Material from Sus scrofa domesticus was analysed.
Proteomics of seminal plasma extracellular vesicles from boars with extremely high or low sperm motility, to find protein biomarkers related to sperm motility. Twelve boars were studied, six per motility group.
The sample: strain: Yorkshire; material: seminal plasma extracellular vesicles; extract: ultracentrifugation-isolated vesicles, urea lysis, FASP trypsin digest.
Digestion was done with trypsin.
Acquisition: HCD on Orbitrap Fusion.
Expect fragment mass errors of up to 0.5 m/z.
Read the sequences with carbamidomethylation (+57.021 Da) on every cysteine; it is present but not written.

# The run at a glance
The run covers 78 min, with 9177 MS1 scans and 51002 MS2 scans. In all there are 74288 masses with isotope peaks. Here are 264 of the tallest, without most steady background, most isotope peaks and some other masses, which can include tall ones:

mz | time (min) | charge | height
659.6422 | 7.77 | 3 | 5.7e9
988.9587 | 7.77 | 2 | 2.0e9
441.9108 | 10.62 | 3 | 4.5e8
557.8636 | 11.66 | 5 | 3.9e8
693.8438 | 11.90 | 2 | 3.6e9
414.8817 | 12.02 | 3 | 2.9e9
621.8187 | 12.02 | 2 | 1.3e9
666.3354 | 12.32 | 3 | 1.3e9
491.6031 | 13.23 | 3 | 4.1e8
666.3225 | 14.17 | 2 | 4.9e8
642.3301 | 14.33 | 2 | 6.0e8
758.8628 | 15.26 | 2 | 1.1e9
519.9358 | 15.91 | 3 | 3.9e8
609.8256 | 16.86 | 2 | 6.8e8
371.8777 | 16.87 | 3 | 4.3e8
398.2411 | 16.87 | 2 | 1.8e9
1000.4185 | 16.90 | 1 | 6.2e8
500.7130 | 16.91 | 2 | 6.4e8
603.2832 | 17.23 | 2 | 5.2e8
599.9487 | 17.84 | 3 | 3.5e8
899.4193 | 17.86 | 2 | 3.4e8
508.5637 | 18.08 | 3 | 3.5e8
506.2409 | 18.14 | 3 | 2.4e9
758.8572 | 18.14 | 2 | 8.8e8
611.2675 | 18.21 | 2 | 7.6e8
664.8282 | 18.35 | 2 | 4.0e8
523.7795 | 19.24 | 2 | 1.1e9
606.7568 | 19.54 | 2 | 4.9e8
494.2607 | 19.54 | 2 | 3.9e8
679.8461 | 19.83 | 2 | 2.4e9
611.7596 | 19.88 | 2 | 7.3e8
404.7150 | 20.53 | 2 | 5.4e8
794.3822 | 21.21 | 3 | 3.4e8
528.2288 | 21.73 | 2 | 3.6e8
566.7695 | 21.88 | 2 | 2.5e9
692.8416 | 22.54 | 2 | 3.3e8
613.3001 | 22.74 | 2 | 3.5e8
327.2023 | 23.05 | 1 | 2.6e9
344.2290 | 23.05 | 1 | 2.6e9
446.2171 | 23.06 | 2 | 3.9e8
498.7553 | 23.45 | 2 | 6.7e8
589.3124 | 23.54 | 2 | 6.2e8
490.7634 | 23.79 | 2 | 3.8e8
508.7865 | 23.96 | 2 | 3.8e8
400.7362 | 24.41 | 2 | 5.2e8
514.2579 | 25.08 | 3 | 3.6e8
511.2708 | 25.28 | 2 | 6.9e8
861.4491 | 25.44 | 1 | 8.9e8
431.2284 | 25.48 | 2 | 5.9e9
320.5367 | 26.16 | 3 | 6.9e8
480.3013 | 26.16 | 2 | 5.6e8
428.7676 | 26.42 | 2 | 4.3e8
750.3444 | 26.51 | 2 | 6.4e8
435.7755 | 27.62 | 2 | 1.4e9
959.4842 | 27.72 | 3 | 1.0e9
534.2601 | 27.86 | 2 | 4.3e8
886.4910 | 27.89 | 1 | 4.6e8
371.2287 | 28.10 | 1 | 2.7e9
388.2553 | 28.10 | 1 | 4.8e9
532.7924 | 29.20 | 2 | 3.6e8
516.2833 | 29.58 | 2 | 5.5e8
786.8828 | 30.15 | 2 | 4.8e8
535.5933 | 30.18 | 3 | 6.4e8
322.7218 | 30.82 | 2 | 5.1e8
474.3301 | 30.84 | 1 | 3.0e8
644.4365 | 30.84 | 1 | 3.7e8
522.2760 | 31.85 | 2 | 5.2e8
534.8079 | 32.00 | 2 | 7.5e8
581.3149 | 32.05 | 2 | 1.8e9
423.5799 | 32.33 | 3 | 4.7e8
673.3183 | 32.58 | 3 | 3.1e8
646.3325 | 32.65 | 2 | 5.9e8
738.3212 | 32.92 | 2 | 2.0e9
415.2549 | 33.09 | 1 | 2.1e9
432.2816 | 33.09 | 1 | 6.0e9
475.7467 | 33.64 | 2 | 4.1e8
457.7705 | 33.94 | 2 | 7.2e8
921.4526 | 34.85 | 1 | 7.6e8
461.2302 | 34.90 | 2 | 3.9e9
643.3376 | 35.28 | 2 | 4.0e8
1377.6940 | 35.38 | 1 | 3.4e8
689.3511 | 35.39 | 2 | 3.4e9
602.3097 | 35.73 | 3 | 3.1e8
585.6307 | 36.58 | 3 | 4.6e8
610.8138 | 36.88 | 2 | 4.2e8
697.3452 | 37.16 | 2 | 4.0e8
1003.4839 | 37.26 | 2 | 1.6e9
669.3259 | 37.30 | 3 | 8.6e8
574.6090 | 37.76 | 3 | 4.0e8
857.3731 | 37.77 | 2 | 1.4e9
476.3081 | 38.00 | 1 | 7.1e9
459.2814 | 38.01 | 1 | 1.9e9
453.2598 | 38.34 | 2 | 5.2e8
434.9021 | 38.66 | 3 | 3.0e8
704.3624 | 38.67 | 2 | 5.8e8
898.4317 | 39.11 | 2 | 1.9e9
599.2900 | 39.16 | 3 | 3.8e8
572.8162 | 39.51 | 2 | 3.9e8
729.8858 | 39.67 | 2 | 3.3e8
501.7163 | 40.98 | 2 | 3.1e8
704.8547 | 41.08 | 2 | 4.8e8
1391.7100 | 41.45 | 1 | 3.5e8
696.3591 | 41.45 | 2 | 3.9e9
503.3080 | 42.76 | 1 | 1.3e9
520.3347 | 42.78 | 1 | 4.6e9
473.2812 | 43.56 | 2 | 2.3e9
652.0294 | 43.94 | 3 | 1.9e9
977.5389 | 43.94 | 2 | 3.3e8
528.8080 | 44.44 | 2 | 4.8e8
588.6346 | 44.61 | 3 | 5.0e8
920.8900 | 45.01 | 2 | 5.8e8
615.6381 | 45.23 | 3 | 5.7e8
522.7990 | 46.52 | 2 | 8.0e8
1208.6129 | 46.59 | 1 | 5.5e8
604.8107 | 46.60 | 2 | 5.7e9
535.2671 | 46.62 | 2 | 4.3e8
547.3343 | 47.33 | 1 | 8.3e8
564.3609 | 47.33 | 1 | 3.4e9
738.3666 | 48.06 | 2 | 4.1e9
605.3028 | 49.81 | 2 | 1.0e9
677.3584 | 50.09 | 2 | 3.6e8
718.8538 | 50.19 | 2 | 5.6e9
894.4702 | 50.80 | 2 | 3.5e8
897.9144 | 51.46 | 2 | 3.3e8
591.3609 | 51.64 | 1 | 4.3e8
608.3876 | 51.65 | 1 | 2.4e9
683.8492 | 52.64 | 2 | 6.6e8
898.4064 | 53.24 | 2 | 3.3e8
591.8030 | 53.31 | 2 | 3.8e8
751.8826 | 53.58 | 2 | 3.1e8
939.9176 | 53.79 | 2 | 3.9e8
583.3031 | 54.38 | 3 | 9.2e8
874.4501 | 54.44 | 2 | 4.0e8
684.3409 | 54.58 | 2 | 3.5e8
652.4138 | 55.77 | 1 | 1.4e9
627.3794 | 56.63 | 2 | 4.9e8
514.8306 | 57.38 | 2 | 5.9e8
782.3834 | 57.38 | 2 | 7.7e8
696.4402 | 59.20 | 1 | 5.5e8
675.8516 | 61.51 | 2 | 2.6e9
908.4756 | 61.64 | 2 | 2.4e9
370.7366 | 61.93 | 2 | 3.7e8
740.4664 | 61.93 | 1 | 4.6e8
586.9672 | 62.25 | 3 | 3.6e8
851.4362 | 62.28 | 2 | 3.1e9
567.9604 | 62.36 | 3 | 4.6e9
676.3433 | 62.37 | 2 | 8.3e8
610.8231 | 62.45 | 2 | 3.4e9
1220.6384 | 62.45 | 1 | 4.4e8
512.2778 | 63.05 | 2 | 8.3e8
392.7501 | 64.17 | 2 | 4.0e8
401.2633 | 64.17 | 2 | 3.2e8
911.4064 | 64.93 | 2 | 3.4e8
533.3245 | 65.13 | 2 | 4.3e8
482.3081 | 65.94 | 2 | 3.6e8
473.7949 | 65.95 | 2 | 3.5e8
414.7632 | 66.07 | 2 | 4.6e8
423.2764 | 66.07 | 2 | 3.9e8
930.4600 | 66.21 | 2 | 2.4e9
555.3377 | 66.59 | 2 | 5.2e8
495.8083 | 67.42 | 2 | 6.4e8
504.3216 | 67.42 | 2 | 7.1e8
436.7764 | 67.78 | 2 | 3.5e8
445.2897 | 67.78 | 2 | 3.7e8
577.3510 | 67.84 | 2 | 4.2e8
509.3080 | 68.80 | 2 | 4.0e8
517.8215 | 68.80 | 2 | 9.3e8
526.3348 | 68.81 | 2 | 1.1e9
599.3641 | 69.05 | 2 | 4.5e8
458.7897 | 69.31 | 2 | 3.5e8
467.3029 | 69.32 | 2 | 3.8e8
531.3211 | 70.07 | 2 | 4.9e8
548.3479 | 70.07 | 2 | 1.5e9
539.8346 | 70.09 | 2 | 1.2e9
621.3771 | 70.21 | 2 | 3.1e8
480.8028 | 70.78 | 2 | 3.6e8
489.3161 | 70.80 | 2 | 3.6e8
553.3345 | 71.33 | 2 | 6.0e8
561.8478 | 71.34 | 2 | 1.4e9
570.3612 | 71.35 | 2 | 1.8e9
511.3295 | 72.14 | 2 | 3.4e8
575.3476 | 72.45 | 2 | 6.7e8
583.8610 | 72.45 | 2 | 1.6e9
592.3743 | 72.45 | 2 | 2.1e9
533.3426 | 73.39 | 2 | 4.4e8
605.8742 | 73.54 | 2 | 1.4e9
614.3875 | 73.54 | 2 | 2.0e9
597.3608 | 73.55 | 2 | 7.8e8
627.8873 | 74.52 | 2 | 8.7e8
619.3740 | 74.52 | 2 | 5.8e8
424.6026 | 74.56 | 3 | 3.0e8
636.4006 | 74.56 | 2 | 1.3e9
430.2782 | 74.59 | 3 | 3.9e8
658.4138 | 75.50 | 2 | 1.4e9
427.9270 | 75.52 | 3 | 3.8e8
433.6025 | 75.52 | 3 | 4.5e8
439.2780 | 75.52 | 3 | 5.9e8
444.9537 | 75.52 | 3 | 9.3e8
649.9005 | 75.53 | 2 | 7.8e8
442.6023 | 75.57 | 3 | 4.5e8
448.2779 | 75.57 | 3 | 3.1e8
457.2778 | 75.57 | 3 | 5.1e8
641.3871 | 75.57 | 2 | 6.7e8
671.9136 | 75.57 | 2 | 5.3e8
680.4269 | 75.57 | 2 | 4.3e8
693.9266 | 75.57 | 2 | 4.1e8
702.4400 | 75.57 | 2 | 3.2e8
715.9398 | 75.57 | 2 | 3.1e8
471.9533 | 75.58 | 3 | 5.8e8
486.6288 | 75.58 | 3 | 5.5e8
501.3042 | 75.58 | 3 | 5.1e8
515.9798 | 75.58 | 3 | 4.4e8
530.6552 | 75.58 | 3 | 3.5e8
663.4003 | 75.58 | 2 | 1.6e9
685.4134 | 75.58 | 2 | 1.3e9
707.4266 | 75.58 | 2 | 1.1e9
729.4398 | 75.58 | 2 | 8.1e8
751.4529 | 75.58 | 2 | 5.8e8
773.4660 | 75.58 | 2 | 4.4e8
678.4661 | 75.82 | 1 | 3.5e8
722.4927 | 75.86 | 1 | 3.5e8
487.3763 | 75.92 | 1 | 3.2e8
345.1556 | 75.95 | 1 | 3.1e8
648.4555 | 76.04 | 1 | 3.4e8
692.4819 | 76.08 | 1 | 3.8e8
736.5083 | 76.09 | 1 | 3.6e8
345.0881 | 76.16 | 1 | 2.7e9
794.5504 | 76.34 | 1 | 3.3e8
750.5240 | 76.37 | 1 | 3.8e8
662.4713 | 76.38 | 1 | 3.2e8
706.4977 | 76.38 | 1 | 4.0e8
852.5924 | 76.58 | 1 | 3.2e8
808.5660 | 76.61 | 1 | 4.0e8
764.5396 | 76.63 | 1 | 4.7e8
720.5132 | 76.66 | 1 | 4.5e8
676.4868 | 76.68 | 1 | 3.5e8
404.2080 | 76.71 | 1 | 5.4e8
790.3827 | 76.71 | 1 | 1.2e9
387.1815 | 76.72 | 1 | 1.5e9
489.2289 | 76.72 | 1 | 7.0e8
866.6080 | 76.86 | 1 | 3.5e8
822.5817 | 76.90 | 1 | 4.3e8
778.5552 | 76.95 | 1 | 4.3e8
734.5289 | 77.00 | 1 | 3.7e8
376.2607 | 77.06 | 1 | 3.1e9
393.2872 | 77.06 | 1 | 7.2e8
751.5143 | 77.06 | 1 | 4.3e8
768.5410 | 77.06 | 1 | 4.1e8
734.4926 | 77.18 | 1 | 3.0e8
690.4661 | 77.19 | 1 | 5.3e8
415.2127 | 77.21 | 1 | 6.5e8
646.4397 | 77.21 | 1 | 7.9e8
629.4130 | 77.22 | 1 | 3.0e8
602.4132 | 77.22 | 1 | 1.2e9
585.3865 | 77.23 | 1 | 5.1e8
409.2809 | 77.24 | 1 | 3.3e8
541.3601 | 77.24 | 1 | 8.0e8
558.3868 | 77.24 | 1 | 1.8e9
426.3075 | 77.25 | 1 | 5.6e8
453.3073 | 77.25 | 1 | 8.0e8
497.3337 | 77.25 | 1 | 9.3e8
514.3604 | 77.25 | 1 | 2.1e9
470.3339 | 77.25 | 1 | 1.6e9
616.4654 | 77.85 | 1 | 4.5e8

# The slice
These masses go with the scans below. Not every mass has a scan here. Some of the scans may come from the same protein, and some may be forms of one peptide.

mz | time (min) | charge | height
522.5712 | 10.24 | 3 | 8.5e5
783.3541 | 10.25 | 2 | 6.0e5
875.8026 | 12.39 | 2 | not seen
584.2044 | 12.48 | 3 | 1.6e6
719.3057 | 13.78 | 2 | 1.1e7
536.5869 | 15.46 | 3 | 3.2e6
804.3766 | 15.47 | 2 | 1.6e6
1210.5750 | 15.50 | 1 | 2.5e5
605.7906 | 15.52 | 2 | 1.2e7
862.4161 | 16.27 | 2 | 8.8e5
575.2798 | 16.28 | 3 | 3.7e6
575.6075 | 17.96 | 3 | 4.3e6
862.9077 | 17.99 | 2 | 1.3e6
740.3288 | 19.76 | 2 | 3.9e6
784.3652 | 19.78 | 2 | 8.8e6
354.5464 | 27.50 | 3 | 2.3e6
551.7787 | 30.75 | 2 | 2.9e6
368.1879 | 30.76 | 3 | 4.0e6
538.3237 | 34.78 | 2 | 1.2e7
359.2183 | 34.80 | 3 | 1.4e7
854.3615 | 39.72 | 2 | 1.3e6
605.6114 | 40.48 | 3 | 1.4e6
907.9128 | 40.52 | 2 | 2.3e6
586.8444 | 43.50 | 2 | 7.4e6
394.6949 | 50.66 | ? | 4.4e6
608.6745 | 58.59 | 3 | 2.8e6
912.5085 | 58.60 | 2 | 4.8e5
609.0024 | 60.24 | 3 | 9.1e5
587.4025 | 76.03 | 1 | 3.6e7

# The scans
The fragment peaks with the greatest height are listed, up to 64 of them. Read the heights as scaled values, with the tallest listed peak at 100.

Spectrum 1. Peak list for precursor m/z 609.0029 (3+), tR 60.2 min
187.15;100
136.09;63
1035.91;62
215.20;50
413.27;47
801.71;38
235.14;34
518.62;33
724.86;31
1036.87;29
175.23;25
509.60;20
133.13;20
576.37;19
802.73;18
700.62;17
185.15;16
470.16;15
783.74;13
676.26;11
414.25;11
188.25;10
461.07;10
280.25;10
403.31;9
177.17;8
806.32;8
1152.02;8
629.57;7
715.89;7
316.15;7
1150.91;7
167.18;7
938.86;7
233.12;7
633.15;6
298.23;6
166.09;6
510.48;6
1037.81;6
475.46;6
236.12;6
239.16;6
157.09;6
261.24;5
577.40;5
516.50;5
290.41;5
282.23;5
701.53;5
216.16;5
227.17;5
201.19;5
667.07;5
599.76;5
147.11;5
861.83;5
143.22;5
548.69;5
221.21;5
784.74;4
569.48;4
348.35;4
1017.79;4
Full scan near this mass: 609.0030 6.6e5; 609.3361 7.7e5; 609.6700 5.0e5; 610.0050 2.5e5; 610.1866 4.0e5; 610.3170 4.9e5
Annotation: 175.23 y1 +R, 290.41 y2 +N(deam), 403.31 y3 +L, 516.50 y4 +I, 629.57 y5 +L, 700.62 y6 +A, 801.71 y7 +T, 938.86 y8 +H, 470.16 y8^2+, 1035.91 y9 +P, 518.62 y9^2+, 1150.91 y10 +D, 676.26 y12^2+ +SL, 724.86 y13^2+ +P, 806.32 y14^2+ +Y, 215.20 b2 +TL, 475.46 b4 +YP, 783.74 y7-H2O, 461.07 y8-H2O^2+, 509.60 y9-H2O^2+, 187.15 a2, 136.09 immonium Y, 701.53 y6 isotope, 784.74 y7-H2O isotope, 802.73 y7 isotope, 1036.87 y9 isotope
Peptide: TLYPSLDPHTALILN(deam)R [firm]
Protein: Uncharacterized protein (LOC110258345, A0A287BQ99)

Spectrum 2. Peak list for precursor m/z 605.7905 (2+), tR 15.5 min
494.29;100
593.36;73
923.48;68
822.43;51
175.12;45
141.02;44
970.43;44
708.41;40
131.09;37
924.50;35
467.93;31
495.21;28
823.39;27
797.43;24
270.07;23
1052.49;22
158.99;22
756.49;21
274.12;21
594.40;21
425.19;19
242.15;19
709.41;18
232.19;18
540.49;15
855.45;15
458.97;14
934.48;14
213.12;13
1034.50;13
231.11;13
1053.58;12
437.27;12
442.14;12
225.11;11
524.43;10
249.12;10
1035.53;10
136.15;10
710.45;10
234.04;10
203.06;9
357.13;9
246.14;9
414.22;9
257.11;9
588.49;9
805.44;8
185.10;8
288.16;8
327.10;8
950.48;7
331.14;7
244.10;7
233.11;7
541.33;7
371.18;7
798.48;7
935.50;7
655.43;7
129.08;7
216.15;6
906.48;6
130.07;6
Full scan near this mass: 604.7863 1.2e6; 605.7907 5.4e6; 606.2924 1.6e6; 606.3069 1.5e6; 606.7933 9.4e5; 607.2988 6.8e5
Annotation: 175.12 y1 +R, 274.12 y2 +V, 437.27 y3 +Y, 494.29 y4 +G, 593.36 y5 +V, 708.41 y6 +D, 822.43 y7 +N, 923.48 y8 +T, 1052.49 y9 +E, 158.99 b2 +GT, 288.16 b3 +E, 257.11 y2-NH3, 805.44 y7-NH3, 906.48 y8-NH3, 1034.50 y9-H2O, 141.02 b2-H2O, 270.07 b3-H2O, 371.18 b4-H2O, 131.09 a2, 136.15 immonium Y, 495.21 y4 isotope, 594.40 y5 isotope, 709.41 y6 isotope, 823.39 y7 isotope, 924.50 y8 isotope, 1053.58 y9 isotope
Peptide: GTETNDVGYVR [firm]
Protein: Uncharacterized protein (LOC110258345, A0A287BQ99)

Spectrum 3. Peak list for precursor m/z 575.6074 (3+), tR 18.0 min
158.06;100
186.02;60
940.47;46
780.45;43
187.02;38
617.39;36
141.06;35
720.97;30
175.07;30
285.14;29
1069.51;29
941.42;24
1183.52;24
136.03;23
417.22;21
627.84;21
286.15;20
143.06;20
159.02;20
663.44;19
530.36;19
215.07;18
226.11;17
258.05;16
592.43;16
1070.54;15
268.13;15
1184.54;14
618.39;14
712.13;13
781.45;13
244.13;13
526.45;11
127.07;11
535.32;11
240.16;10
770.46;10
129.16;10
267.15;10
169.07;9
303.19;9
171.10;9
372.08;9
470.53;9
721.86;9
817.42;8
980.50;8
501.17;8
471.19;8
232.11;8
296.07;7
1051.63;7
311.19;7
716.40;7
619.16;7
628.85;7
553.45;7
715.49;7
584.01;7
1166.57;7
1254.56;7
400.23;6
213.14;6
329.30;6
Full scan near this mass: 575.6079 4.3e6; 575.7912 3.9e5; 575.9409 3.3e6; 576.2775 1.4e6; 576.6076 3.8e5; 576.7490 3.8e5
Annotation: 175.07 y1 +R, 303.19 y2 +K, 417.22 y3 +N, 530.36 y4 +I, 617.39 y5 +S, 780.45 y6 +Y, 940.47 y7 +C, 470.53 y7^2+, 1069.51 y8 +E, 535.32 y8^2+, 1183.52 y9 +N, 592.43 y9^2+, 1254.56 y10 +A, 627.84 y10^2+, 663.44 y11^2+ +A, 720.97 y12^2+ +N(deam), 770.46 y13^2+ +V, 186.02 b2 +NA, 285.14 b3 +V, 471.19 b5 +N(deam)A, 526.45 y8-H2O^2+, 1166.57 y9-NH3, 169.07 b2-NH3, 267.15 b3-H2O, 268.13 b3-NH3, 158.06 a2, 136.03 immonium Y, 618.39 y5 isotope, 781.45 y6 isotope, 941.42 y7 isotope, 1070.54 y8 isotope, 1184.54 y9 isotope
Peptide: NAVN(deam)AANECYSINKR [firm]
Protein: Uncharacterized protein (LOC110258345, A0A287BQ99)

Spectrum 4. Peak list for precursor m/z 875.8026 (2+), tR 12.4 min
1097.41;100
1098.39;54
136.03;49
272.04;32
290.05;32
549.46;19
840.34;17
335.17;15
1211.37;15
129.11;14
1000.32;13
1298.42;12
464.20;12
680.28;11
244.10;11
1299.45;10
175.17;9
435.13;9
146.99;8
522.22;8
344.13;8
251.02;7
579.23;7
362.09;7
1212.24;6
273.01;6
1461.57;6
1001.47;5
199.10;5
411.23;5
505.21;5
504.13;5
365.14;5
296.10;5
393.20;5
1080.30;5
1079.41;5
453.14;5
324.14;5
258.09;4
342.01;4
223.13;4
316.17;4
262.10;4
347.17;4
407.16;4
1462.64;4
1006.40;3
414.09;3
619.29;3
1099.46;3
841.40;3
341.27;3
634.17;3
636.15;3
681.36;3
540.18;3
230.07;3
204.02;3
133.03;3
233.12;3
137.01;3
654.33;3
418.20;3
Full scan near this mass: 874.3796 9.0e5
Annotation: 175.17 y1 +R, 335.17 y2 +C, 464.20 y3 +E, 579.23 y4 +D, 680.28 y5 +T, 840.34 y6 +C, 1000.32 y7 +C, 1097.41 y8 +P, 549.46 y8^2+, 1211.37 y9 +N, 1298.42 y10 +S, 1461.57 y11 +Y, 290.05 b2 +EC, 453.14 b3 +Y, 540.18 b4 +S, 654.33 b5 +N, 1079.41 y8-H2O, 1080.30 y8-NH3, 272.04 b2-H2O, 435.13 b3-H2O, 522.22 b4-H2O, 636.15 b5-H2O, 262.10 a2, 136.03 immonium Y, 681.36 y5 isotope, 841.40 y6 isotope, 1001.47 y7 isotope, 1098.39 y8 isotope, 1212.24 y9 isotope, 1299.45 y10 isotope, 1462.64 y11 isotope
Peptide: ECYSNPCCTDECR [firm]
Protein: Uncharacterized protein (LOC110258345, A0A287BQ99)

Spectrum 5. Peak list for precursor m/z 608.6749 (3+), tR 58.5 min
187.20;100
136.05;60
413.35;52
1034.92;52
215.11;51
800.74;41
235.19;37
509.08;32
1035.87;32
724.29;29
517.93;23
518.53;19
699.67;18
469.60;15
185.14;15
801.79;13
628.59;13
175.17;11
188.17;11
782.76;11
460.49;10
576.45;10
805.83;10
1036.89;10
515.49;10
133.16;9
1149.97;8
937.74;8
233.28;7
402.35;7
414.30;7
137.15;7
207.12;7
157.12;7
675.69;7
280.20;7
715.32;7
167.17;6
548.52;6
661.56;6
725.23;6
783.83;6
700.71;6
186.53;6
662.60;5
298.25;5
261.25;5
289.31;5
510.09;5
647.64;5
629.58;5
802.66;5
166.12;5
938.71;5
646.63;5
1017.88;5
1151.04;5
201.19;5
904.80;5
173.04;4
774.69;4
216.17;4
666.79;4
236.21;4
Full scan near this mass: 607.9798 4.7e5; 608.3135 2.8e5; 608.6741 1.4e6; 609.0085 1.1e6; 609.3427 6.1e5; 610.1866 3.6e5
Against scan 1, this peptide measures about 0.98 Da lighter. The peaks in common include scan 1's b2, y1 and y14^2+.
Annotation: 175.17 y1 +R, 289.31 y2 +N, 402.35 y3 +L, 515.49 y4 +I, 628.59 y5 +L, 699.67 y6 +A, 800.74 y7 +T, 937.74 y8 +H, 469.60 y8^2+, 1034.92 y9 +P, 517.93 y9^2+, 1149.97 y10 +D, 724.29 y13^2+ +PSL, 805.83 y14^2+ +Y, 215.11 b2 +TL, 782.76 y7-H2O, 460.49 y8-H2O^2+, 509.08 y9-H2O^2+, 187.20 a2, 136.05 immonium Y, 629.58 y5 isotope, 700.71 y6 isotope, 783.83 y7-H2O isotope, 801.79 y7 isotope, 938.71 y8 isotope, 1035.87 y9 isotope, 1151.04 y10 isotope
Peptide: TLYPSLDPHTALILNR [firm]
Protein: Uncharacterized protein (LOC110258345, A0A287BQ99)

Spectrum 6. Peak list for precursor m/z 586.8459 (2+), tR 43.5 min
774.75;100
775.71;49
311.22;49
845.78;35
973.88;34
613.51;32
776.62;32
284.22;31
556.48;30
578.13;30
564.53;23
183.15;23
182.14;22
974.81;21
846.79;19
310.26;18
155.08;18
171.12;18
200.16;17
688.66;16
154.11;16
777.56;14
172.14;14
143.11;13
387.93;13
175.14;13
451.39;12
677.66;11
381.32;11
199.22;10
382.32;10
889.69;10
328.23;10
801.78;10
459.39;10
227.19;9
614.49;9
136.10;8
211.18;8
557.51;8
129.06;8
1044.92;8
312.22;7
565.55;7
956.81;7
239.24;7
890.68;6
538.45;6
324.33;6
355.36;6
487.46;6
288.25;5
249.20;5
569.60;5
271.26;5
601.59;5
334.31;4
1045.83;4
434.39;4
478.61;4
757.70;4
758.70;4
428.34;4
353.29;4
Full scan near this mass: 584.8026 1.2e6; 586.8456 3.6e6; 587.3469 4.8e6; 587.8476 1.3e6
Annotation: 175.14 y1 +R, 288.25 y2 +L, 451.39 y3 +Y, 564.53 y4 +I, 677.66 y5 +I, 774.75 y6 +P, 387.93 y6^2+, 845.78 y7 +A, 973.88 y8 +Q, 487.46 y8^2+, 1044.92 y9 +A, 200.16 b2 +QA, 328.23 b3 +Q, 271.26 y2-NH3, 434.39 y3-NH3, 757.70 y6-NH3, 956.81 y8-NH3, 182.14 b2-H2O, 183.15 b2-NH3, 310.26 b3-H2O, 311.22 b3-NH3, 381.32 b4-H2O, 578.13 parent-H2O^2+, 136.10 immonium Y, 565.55 y4 isotope, 775.71 y6 isotope, 846.79 y7 isotope, 974.81 y8 isotope, 1045.83 y9 isotope
Peptide: QAQAPIIYLR [firm]
Protein: Uncharacterized protein (LOC110258345, A0A287BQ99)

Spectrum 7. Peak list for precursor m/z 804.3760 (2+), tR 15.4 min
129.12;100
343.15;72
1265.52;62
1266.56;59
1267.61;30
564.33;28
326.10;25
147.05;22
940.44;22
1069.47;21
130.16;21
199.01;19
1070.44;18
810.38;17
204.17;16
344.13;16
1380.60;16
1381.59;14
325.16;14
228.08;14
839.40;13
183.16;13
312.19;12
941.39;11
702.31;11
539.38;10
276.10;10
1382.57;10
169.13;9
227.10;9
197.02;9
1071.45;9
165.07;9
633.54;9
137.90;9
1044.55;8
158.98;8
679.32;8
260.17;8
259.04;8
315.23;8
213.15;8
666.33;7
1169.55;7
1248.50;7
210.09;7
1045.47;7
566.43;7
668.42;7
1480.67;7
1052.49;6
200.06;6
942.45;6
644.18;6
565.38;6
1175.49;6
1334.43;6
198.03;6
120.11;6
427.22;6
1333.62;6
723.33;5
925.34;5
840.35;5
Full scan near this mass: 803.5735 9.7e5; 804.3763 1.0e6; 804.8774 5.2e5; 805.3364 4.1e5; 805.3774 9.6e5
Annotation: 147.05 y1 +K, 260.17 y2 +I, 564.33 y5 +CGS, 679.32 y6 +D, 839.40 y7 +C, 940.44 y8 +T, 1069.47 y9 +E, 1265.52 y11 +PV, 633.54 y11^2+, 1380.60 y12 +D, 228.08 b2 +KV, 343.15 b3 +D, 539.38 b5 +PV, 668.42 b6 +E, 1044.55 b9 +TCD, 129.12 y1-H2O, 1052.49 y9-NH3, 1248.50 y11-NH3, 210.09 b2-H2O, 325.16 b3-H2O, 326.10 b3-NH3, 315.23 a3, 565.38 y5 isotope, 840.35 y7 isotope, 941.39 y8 isotope, 1045.47 b9 isotope, 1070.44 y9 isotope, 1266.56 y11 isotope, 1381.59 y12 isotope
Peptide: KVDPVETCDCGSIK [firm]
Protein: a variant or close relative of Uncharacterized protein (LOC110258345, A0A287BQ99)

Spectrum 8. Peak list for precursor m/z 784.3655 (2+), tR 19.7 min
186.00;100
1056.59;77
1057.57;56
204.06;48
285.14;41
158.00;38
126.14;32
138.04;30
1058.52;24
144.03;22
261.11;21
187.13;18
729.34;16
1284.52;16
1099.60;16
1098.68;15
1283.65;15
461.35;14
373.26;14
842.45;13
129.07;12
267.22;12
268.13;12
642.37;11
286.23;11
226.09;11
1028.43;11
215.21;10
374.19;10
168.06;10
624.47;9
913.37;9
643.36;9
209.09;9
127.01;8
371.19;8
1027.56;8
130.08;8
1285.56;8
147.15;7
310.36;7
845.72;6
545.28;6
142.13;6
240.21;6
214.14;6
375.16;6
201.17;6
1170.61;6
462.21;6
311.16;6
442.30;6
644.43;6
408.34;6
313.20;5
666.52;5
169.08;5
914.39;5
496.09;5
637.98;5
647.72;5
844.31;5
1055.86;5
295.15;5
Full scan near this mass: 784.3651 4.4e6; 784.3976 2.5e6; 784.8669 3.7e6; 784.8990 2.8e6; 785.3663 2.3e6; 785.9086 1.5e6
Against scan 3, this peptide measures about 157.08 Da lighter. The peaks in common include that scan's b2 and b3. Shifted by that mass, divided by the ion's charge: scan 3's y12^2+ to 642.37 (y11^2+ here).
Annotation: 147.15 y1 +K, 261.11 y2 +N, 461.35 y4 +SI, 624.47 y5 +Y, 913.37 y7 +EC, 1027.56 y8 +N, 1098.68 y9 +A, 1283.65 y11 +NA, 642.37 y11^2+, 186.00 b2 +NA, 285.14 b3 +V, 129.07 y1-H2O, 168.06 b2-H2O, 267.22 b3-H2O, 158.00 a2, 371.19 a4, 442.30 a5, 462.21 y4 isotope, 914.39 y7 isotope
Peptide: NAVNAANECYSINK [firm]
Protein: Uncharacterized protein (LOC110258345, A0A287BQ99)

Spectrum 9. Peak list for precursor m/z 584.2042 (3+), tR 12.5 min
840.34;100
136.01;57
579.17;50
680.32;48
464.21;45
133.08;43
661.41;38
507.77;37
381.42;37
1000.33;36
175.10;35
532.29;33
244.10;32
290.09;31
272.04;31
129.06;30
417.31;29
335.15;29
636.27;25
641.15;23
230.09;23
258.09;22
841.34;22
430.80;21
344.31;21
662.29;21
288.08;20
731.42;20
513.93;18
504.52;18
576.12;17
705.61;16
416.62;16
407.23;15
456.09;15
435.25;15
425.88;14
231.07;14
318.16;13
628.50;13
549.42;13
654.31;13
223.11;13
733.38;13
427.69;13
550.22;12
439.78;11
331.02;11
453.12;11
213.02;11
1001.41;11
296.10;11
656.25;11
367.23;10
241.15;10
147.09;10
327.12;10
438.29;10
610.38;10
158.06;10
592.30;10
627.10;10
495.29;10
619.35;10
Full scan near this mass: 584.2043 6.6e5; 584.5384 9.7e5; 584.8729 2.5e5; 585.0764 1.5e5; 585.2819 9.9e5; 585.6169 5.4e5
The same neutral mass as scan 4, at another charge and at about the same time. Shared peaks include scan 4's y1, y2, y3, y4, y5, y6, y7 and y8^2+.
Annotation: 175.10 y1 +R, 335.15 y2 +C, 464.21 y3 +E, 579.17 y4 +D, 680.32 y5 +T, 840.34 y6 +C, 1000.33 y7 +C, 549.42 y8^2+ +P, 731.42 y11^2+ +YSN, 290.09 b2 +EC, 453.12 b3 +Y, 654.31 b5 +SN, 456.09 b7^2+ +PC, 158.06 y1-NH3, 318.16 y2-NH3, 272.04 b2-H2O, 367.23 b6-H2O^2+, 136.01 immonium Y, 841.34 y6 isotope, 1001.41 y7 isotope
Peptide: ECYSNPCCTDECR [firm]
Protein: Uncharacterized protein (LOC110258345, A0A287BQ99)

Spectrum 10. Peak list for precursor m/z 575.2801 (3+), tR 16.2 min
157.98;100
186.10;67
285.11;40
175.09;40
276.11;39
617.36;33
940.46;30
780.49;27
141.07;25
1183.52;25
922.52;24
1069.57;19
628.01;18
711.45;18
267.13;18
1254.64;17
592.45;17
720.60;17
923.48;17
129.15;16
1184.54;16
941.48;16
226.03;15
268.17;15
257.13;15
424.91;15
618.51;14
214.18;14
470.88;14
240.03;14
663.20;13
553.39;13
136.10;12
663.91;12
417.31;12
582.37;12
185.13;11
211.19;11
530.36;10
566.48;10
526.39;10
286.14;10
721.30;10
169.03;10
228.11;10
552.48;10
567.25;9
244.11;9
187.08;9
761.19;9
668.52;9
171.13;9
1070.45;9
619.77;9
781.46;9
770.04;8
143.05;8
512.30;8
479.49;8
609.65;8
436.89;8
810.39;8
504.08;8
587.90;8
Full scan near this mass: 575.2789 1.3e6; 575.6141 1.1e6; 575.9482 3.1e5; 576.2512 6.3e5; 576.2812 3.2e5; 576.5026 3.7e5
Compared with scan 3, the neutral mass is about 0.98 Da lighter. Recurring here: that scan's y8, y9, y9^2+, y10, y10^2+, y11^2+, y12^2+ and y13^2+.
Annotation: 175.09 y1 +R, 417.31 y3 +NK, 530.36 y4 +I, 617.36 y5 +S, 780.49 y6 +Y, 940.46 y7 +C, 470.88 y7^2+, 1069.57 y8 +E, 1183.52 y9 +N, 592.45 y9^2+, 1254.64 y10 +A, 628.01 y10^2+, 663.20 y11^2+ +A, 720.60 y12^2+ +N, 770.04 y13^2+ +V, 186.10 b2 +NA, 285.11 b3 +V, 512.30 y4-H2O, 526.39 y8-H2O^2+, 169.03 b2-NH3, 267.13 b3-H2O, 157.98 a2, 257.13 a3, 711.45 b13^2+ or y12-H2O^2+, 136.10 immonium Y, 618.51 y5 isotope, 781.46 y6 isotope, 941.48 y7 isotope, 1070.45 y8 isotope, 1184.54 y9 isotope
Peptide: NAVNAANECYSINKR [firm]
Protein: Uncharacterized protein (LOC110258345, A0A287BQ99)

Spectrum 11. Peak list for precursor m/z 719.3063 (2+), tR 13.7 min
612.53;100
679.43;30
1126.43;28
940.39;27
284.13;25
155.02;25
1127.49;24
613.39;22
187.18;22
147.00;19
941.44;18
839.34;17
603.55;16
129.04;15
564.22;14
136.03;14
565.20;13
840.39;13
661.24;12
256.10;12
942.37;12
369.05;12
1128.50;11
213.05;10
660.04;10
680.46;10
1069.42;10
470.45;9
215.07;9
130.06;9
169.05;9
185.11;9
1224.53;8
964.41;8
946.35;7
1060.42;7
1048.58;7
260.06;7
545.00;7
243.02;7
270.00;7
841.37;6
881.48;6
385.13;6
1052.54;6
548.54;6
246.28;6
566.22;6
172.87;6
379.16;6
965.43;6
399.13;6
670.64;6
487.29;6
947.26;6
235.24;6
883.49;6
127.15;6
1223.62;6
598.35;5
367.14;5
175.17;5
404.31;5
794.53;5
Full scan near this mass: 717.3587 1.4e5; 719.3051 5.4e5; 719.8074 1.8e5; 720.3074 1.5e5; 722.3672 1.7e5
Annotation: 147.00 y1 +K, 260.06 y2 +I, 404.31 y4 +GS, 564.22 y5 +C, 679.43 y6 +D, 839.34 y7 +C, 940.39 y8 +T, 1069.42 y9 +E, 1126.43 y10 +G, 1223.62 y11 +P, 612.53 y11^2+, 215.07 b2 +VD, 369.05 b4 +PG, 129.04 y1-H2O, 187.18 a2, 284.13 a3, 680.46 y6 isotope, 941.44 y8 isotope, 1127.49 y10 isotope
Peptide: VDPGETCDCGSIK [firm]
Protein: Uncharacterized protein (LOC110258345, A0A287BQ99)

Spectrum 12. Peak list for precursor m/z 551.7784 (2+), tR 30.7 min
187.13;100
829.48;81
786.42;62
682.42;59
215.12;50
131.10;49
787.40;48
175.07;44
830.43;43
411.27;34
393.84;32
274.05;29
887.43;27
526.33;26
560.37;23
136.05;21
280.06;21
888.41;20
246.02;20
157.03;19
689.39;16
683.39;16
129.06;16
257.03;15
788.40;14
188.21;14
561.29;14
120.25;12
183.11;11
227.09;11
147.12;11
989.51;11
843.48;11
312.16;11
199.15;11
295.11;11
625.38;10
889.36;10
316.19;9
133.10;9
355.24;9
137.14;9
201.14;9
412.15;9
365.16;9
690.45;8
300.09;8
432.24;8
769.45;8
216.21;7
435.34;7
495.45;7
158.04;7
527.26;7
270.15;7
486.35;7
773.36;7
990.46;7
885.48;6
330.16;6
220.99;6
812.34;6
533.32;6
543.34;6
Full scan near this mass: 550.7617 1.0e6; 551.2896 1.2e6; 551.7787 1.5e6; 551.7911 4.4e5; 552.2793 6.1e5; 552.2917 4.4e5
Annotation: 175.07 y1 +R, 312.16 y2 +H, 411.27 y3 +V, 526.33 y4 +D, 625.38 y5 +V, 682.42 y6 +G, 829.48 y7 +F, 989.51 y8 +C, 495.45 y8^2+, 274.05 b2 +LC, 812.34 y7-NH3, 486.35 y8-H2O^2+, 773.36 b7-H2O, 120.25 immonium F, 412.15 y3 isotope, 527.26 y4 isotope, 683.39 y6 isotope, 830.43 y7 isotope, 990.46 y8 isotope
Peptide: LCFGVDVHR [firm]
Protein: Uncharacterized protein (LOC110258345, A0A287BQ99)

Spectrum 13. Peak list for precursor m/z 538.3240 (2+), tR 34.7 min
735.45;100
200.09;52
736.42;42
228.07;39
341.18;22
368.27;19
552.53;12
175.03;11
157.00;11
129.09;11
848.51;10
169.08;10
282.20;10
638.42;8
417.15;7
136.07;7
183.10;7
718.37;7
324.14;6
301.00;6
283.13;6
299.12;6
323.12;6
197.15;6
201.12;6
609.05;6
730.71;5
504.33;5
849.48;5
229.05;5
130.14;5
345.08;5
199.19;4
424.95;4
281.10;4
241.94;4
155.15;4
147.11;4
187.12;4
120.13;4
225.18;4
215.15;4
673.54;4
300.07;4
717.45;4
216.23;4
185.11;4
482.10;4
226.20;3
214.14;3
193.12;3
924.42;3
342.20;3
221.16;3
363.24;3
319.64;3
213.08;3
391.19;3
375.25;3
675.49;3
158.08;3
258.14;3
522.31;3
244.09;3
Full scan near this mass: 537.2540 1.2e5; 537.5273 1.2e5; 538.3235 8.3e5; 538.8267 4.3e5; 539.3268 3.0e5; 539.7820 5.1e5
Annotation: 175.03 y1 +R, 638.42 y6, 735.45 y7 +P, 368.27 y7^2+, 848.51 y8 +L, 228.07 b2 +NL, 341.18 b3 +L, 157.00 y1-H2O, 214.14 y2-H2O, 215.15 y2-NH3, 522.31 y5-NH3, 718.37 y7-NH3, 323.12 b3-H2O, 324.14 b3-NH3, 200.09 a2, 736.42 y7 isotope, 849.48 y8 isotope
Peptide: NLLPVGHLGR [firm]
Protein: a variant or close relative of Uncharacterized protein (LOC110258345, A0A287BQ99)

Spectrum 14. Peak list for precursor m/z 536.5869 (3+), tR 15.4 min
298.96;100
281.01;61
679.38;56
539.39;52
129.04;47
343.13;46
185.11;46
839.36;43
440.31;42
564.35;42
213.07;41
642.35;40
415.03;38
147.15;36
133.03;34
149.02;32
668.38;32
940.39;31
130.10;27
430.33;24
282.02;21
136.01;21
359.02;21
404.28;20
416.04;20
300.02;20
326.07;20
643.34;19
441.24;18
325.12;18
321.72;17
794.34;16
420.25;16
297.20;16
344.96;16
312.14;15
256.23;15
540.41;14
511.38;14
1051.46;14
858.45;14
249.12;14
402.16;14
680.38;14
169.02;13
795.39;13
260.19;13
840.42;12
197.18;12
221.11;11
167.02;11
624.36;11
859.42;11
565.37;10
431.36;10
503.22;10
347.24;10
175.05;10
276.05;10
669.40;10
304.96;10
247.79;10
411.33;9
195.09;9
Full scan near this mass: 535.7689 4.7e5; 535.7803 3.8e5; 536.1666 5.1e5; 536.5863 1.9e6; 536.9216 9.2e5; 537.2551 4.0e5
The same neutral mass as scan 7, at another charge and at about the same time. The peaks in common include that scan's b5, b6, y1, y2, y5, y6, y7 and y8.
Annotation: 147.15 y1 +K, 260.19 y2 +I, 347.24 y3 +S, 404.28 y4 +G, 564.35 y5 +C, 679.38 y6 +D, 839.36 y7 +C, 420.25 y7^2+, 940.39 y8 +T, 343.13 b3 +KVD, 440.31 b4 +P, 539.39 b5 +V, 668.38 b6 +E, 129.04 y1-H2O, 411.33 y7-H2O^2+, 1051.46 y9-H2O, 511.38 a5, 540.41 b5 isotope, 565.37 y5 isotope, 669.40 b6 isotope, 680.38 y6 isotope, 840.42 y7 isotope
Peptide: KVDPVETCDCGSIK [firm]
Protein: a variant or close relative of Uncharacterized protein (LOC110258345, A0A287BQ99)

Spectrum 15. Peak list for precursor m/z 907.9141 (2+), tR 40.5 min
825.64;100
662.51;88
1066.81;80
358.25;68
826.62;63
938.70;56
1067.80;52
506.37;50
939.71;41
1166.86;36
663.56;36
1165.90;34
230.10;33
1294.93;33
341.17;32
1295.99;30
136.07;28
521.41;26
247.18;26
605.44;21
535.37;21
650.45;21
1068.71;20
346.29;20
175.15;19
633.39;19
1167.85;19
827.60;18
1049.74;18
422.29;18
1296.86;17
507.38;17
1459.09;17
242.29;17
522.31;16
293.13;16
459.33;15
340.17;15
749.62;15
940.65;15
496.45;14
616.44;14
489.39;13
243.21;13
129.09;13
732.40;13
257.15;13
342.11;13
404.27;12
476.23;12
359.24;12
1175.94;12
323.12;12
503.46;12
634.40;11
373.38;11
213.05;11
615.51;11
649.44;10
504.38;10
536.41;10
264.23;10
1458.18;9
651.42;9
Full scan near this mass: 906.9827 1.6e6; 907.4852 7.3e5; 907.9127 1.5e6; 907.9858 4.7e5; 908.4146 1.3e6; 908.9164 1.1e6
Annotation: 175.15 y1 +R, 346.29 y3 +GN, 506.37 y4 +C, 605.44 y5 +V, 662.51 y6 +G, 825.64 y7 +Y, 938.70 y8 +I, 1066.81 y9 +Q, 1165.90 y10 +V, 1294.93 y11 +E, 230.10 b2 +DN, 358.25 b3 +Q, 521.41 b4 +Y, 650.45 b5 +E, 749.62 b6 +V, 489.39 y4-NH3, 1049.74 y9-NH3, 213.05 b2-NH3, 340.17 b3-H2O, 341.17 b3-NH3, 503.46 b4-H2O, 633.39 b5-NH3, 732.40 b6-NH3, 136.07 immonium Y, 359.24 b3 isotope, 507.38 y4 isotope, 651.42 b5 isotope, 663.56 y6 isotope, 826.62 y7 isotope, 939.71 y8 isotope, 1067.80 y9 isotope, 1295.99 y11 isotope
Peptide: DNQYEVQIYGVCGNR [firm]
Protein: a variant or close relative of Uncharacterized protein (LOC110258345, A0A287BQ99)

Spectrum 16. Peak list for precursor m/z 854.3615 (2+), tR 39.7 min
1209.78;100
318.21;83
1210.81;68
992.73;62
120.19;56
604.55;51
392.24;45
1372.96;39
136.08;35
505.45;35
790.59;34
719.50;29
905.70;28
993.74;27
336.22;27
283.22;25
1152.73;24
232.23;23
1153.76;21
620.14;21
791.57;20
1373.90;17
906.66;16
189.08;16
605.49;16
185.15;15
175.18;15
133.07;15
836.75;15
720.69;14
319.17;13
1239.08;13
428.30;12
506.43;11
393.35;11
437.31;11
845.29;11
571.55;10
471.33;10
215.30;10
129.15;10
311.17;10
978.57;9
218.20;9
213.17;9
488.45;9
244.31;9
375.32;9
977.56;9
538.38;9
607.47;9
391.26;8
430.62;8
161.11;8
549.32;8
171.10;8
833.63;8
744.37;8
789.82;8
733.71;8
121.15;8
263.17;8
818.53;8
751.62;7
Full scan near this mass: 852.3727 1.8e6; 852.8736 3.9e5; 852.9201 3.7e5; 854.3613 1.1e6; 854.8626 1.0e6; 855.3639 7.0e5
Annotation: 175.18 y1 +R, 232.23 y2 +G, 392.24 y3 +C, 505.45 y4 +L, 604.55 y5 +V, 719.50 y6 +D, 790.59 y7 +A, 905.70 y8 +D, 992.73 y9 +S, 1152.73 y10 +C, 1209.78 y11 +G, 1372.96 y12 +Y, 189.08 b2 +TS, 336.22 b3 +F, 215.30 y2-NH3, 375.32 y3-NH3, 751.62 y13-H2O^2+, 171.10 b2-H2O, 318.21 b3-H2O, 538.38 b5-H2O, 161.11 a2, 471.33 a4, 120.19 immonium F, 136.08 immonium Y, 393.35 y3 isotope, 506.43 y4 isotope, 605.49 y5 isotope, 720.69 y6 isotope, 791.57 y7 isotope, 906.66 y8 isotope, 993.74 y9 isotope, 1153.76 y10 isotope, 1210.81 y11 isotope, 1373.90 y12 isotope
Peptide: TSFYGCSDADVLCGR [firm]
Protein: a variant or close relative of Uncharacterized protein (LOC110258345, A0A287BQ99)

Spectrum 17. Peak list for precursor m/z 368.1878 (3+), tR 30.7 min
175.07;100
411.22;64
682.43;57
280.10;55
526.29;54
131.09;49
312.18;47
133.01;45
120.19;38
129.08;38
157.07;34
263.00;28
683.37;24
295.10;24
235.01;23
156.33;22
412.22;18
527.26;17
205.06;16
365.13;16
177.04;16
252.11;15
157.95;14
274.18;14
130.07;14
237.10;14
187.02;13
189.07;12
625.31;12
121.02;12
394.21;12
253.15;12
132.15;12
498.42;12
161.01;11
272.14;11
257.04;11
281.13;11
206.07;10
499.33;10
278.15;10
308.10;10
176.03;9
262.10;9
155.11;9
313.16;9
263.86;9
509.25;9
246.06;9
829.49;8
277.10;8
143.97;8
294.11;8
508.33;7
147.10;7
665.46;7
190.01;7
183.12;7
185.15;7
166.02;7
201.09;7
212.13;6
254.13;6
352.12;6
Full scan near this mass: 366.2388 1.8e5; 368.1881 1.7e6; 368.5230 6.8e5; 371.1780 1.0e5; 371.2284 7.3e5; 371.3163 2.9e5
The same neutral mass as scan 12, at another charge and at about the same time. Recurring here: scan 12's b2, y1, y2, y3, y4, y5, y6 and y7.
Annotation: 175.07 y1 +R, 312.18 y2 +H, 411.22 y3 +V, 526.29 y4 +D, 625.31 y5 +V, 682.43 y6 +G, 829.49 y7 +F, 274.18 b2 +LC, 157.07 y1-H2O, 294.11 y2-H2O, 394.21 y3-NH3, 508.33 y4-H2O, 509.25 y4-NH3, 280.10 b5-H2O^2+, 246.06 a2, 120.19 immonium F, 412.22 y3 isotope, 527.26 y4 isotope, 683.37 y6 isotope
Peptide: LCFGVDVHR [firm]
Protein: Uncharacterized protein (LOC110258345, A0A287BQ99)

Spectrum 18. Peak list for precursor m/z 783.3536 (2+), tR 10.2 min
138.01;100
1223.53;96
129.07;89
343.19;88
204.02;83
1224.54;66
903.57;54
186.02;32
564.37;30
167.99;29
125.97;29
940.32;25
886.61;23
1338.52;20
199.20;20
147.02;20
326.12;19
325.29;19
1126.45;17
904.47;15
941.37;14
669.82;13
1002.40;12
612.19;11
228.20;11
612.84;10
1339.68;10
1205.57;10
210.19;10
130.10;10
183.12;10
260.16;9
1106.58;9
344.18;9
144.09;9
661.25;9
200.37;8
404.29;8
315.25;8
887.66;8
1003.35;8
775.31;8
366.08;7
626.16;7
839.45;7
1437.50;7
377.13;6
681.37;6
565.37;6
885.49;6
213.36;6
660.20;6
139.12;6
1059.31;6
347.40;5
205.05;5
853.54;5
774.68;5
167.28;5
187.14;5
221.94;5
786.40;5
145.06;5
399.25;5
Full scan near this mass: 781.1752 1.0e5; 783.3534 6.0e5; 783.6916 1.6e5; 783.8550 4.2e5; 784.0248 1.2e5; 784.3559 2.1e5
Relative to scan 11, the neutral mass is about 128.09 Da heavier. Shared peaks include that scan's y2, y4, y5, y7, y8, y10, y11 and y11^2+. Moved by the same mass: that scan's b2 to 343.19 (b3 here).
Annotation: 147.02 y1 +K, 260.16 y2 +I, 347.40 y3 +S, 404.29 y4 +G, 564.37 y5 +C, 839.45 y7 +CD, 940.32 y8 +T, 1126.45 y10 +GE, 1223.53 y11 +P, 612.19 y11^2+, 1338.52 y12 +D, 669.82 y12^2+, 1437.50 y13 +V, 228.20 b2 +KV, 343.19 b3 +D, 1002.40 b9, 129.07 y1-H2O, 661.25 y6-H2O, 1205.57 y11-H2O, 210.19 b2-H2O, 325.29 b3-H2O, 326.12 b3-NH3, 315.25 a3, 565.37 y5 isotope, 941.37 y8 isotope, 1003.35 b9 isotope, 1224.54 y11 isotope, 1339.68 y12 isotope
Peptide: KVDPGETCDCGSIK [firm]
Protein: Uncharacterized protein (LOC110258345, A0A287BQ99)

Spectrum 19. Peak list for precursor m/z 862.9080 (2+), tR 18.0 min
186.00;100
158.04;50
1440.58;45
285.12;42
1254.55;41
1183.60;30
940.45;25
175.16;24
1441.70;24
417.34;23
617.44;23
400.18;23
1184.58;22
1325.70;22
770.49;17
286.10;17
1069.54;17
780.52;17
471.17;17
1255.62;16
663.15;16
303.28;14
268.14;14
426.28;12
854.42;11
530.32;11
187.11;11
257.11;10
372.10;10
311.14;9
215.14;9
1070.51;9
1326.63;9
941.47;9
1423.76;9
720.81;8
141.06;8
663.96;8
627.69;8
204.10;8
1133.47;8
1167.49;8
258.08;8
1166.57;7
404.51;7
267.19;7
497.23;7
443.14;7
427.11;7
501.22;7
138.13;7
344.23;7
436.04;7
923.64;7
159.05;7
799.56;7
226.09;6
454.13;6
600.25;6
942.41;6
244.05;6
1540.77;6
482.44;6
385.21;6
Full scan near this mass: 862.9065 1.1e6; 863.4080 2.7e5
The same neutral mass as scan 3, in a different charge state and at about the same time. Shared peaks include that scan's y6, y7, y8, y9, y10, y10^2+, y12^2+ and y13^2+.
Annotation: 175.16 y1 +R, 303.28 y2 +K, 417.34 y3 +N, 530.32 y4 +I, 617.44 y5 +S, 780.52 y6 +Y, 940.45 y7 +C, 1069.54 y8 +E, 1183.60 y9 +N, 1254.55 y10 +A, 627.69 y10^2+, 1325.70 y11 +A, 1440.58 y12 +N(deam), 720.81 y12^2+, 770.49 y13^2+ +V, 186.00 b2 +NA, 285.12 b3 +V, 400.18 b4 +N(deam), 471.17 b5 +A, 600.25 y5-NH3, 923.64 y7-NH3, 1166.57 y9-NH3, 1423.76 y12-NH3, 267.19 b3-H2O, 268.14 b3-NH3, 454.13 b5-NH3, 158.04 a2, 257.11 a3, 372.10 a4, 443.14 a5, 1167.49 a11, 941.47 y7 isotope, 1070.51 y8 isotope, 1184.58 y9 isotope, 1255.62 y10 isotope, 1326.63 y11 isotope, 1441.70 y12 isotope
Peptide: NAVN(deam)AANECYSINKR [firm]
Protein: Uncharacterized protein (LOC110258345, A0A287BQ99)

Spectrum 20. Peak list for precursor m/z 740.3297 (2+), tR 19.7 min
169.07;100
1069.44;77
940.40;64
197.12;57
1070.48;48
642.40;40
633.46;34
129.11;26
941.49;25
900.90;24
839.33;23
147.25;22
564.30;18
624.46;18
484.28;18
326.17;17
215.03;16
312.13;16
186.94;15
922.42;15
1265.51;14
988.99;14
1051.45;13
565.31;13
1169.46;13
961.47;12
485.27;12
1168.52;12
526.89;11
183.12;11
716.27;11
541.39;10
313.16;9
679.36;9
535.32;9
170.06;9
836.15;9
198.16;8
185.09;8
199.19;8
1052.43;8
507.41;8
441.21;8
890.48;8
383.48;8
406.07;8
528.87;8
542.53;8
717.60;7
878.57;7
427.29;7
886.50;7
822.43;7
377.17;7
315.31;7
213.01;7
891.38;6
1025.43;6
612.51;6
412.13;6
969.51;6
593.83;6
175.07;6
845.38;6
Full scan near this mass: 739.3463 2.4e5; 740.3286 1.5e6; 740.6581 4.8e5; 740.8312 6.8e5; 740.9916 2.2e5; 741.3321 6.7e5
Relative to scan 7, the neutral mass is about 128.09 Da lighter. Recurring here: that scan's y1, y5, y6, y7, y8, y9, y11 and y11^2+. Moved by the same mass: that scan's b3 to 215.03 (b2 here).
Annotation: 147.25 y1 +K, 564.30 y5, 679.36 y6 +D, 839.33 y7 +C, 940.40 y8 +T, 1069.44 y9 +E, 535.32 y9^2+, 1168.52 y10 +V, 1265.51 y11 +P, 633.46 y11^2+, 215.03 b2 +VD, 312.13 b3 +P, 129.11 y1-H2O, 822.43 y7-NH3, 922.42 y8-H2O, 1051.45 y9-H2O, 624.46 y11-H2O^2+, 197.12 b2-H2O, 941.49 y8 isotope, 1070.48 y9 isotope
Peptide: VDPVETCDCGSIK [firm]
Protein: a variant or close relative of Uncharacterized protein (LOC110258345, A0A287BQ99)

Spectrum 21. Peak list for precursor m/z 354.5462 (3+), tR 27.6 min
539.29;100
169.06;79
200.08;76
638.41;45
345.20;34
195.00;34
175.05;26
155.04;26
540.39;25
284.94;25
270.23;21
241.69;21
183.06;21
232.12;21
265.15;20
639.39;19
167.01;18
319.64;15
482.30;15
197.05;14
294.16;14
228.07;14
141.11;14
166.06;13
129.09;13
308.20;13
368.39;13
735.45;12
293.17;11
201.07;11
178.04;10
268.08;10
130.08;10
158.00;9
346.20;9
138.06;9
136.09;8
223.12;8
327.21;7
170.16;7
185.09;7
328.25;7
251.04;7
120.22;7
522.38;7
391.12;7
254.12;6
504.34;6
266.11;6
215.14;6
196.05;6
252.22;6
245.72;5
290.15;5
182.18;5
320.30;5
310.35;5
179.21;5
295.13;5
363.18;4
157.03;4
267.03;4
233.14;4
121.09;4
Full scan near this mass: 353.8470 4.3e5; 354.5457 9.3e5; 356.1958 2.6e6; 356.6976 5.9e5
Annotation: 175.05 y1 +R, 232.12 y2 +G, 345.20 y3 +L, 482.30 y4 +H, 241.69 y4^2+, 539.29 y5 +G, 270.23 y5^2+, 638.41 y6 +V, 319.64 y6^2+, 735.45 y7 +P, 368.39 y7^2+, 228.07 b2 +NL, 215.14 y2-NH3, 200.08 a2, 540.39 y5 isotope, 639.39 y6 isotope
Peptide: NLVPVGHLGR [firm]
Protein: Uncharacterized protein (LOC110258345, A0A287BQ99)

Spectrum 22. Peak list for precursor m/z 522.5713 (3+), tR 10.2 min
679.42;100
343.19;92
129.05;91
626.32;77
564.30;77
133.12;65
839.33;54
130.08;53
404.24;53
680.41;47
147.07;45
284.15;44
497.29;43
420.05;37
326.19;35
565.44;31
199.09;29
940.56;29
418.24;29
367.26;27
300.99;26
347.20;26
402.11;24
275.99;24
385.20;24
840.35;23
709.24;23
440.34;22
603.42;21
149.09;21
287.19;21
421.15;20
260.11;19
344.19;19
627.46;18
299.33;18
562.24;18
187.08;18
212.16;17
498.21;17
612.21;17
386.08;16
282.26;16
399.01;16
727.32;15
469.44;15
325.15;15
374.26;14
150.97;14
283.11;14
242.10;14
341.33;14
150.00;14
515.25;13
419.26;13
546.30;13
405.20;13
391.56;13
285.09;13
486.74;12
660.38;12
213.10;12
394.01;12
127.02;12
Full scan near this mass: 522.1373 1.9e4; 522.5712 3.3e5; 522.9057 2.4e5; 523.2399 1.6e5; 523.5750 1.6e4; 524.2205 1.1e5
Same neutral mass as scan 18, at another charge and at about the same time. The peaks in common include that scan's b3, y1, y2, y3, y4, y5, y7 and y11^2+.
Annotation: 147.07 y1 +K, 260.11 y2 +I, 347.20 y3 +S, 404.24 y4 +G, 564.30 y5 +C, 679.42 y6 +D, 839.33 y7 +C, 420.05 y7^2+, 612.21 y11^2+, 343.19 b3 +KVD, 440.34 b4 +P, 497.29 b5 +G, 626.32 b6 +E, 727.32 b7 +T, 129.05 y1-H2O, 546.30 y5-H2O, 325.15 b3-H2O, 326.19 b3-NH3, 405.20 y4 isotope, 498.21 b5 isotope, 565.44 y5 isotope, 627.46 b6 isotope, 680.41 y6 isotope, 840.35 y7 isotope
Peptide: KVDPGETCDCGSIK [firm]
Protein: Uncharacterized protein (LOC110258345, A0A287BQ99)

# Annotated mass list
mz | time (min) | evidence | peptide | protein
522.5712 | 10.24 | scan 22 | KVDPGETCDCGSIK | Uncharacterized protein (A0A287BQ99)
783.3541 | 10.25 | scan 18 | KVDPGETCDCGSIK | Uncharacterized protein (A0A287BQ99)
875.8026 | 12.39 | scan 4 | ECYSNPCCTDECR | Uncharacterized protein (A0A287BQ99)
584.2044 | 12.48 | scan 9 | ECYSNPCCTDECR | Uncharacterized protein (A0A287BQ99)
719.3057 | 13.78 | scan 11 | VDPGETCDCGSIK | Uncharacterized protein (A0A287BQ99)
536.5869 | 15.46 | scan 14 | KVDPVETCDCGSIK | a variant or close relative of Uncharacterized protein (A0A287BQ99)
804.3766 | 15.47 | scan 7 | KVDPVETCDCGSIK | a variant or close relative of Uncharacterized protein (A0A287BQ99)
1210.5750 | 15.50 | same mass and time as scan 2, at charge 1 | GTETNDVGYVR | Uncharacterized protein (A0A287BQ99)
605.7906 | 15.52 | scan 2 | GTETNDVGYVR | Uncharacterized protein (A0A287BQ99)
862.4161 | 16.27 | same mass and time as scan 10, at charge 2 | NAVNAANECYSINKR | Uncharacterized protein (A0A287BQ99)
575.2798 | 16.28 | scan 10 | NAVNAANECYSINKR | Uncharacterized protein (A0A287BQ99)
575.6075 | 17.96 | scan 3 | NAVN(deam)AANECYSINKR | Uncharacterized protein (A0A287BQ99)
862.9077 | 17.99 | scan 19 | NAVN(deam)AANECYSINKR | Uncharacterized protein (A0A287BQ99)
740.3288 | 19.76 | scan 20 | VDPVETCDCGSIK | a variant or close relative of Uncharacterized protein (A0A287BQ99)
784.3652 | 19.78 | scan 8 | NAVNAANECYSINK | Uncharacterized protein (A0A287BQ99)
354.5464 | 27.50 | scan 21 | NLVPVGHLGR | Uncharacterized protein (A0A287BQ99)
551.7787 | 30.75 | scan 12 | LCFGVDVHR | Uncharacterized protein (A0A287BQ99)
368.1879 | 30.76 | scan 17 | LCFGVDVHR | Uncharacterized protein (A0A287BQ99)
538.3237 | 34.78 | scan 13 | NLLPVGHLGR | a variant or close relative of Uncharacterized protein (A0A287BQ99)
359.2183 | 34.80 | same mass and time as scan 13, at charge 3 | NLLPVGHLGR | a variant or close relative of Uncharacterized protein (A0A287BQ99)
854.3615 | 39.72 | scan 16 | TSFYGCSDADVLCGR | a variant or close relative of Uncharacterized protein (A0A287BQ99)
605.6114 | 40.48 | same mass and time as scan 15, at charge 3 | DNQYEVQIYGVCGNR | a variant or close relative of Uncharacterized protein (A0A287BQ99)
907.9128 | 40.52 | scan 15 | DNQYEVQIYGVCGNR | a variant or close relative of Uncharacterized protein (A0A287BQ99)
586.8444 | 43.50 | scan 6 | QAQAPIIYLR | Uncharacterized protein (A0A287BQ99)
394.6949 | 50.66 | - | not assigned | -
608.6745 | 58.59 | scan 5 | TLYPSLDPHTALILNR | Uncharacterized protein (A0A287BQ99)
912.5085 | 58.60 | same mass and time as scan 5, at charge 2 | TLYPSLDPHTALILNR | Uncharacterized protein (A0A287BQ99)
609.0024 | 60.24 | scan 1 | TLYPSLDPHTALILN(deam)R | Uncharacterized protein (A0A287BQ99)
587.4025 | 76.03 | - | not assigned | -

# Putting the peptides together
- Scans 1, 2, 3, 4, 5, 6, 7, 8, 9, 10, 11, 12, 13, 14, 15, 16, 17, 18, 19, 20, 21 and 22: 15 peptides of Uncharacterized protein (LOC110258345, A0A287BQ99) or of its close relatives.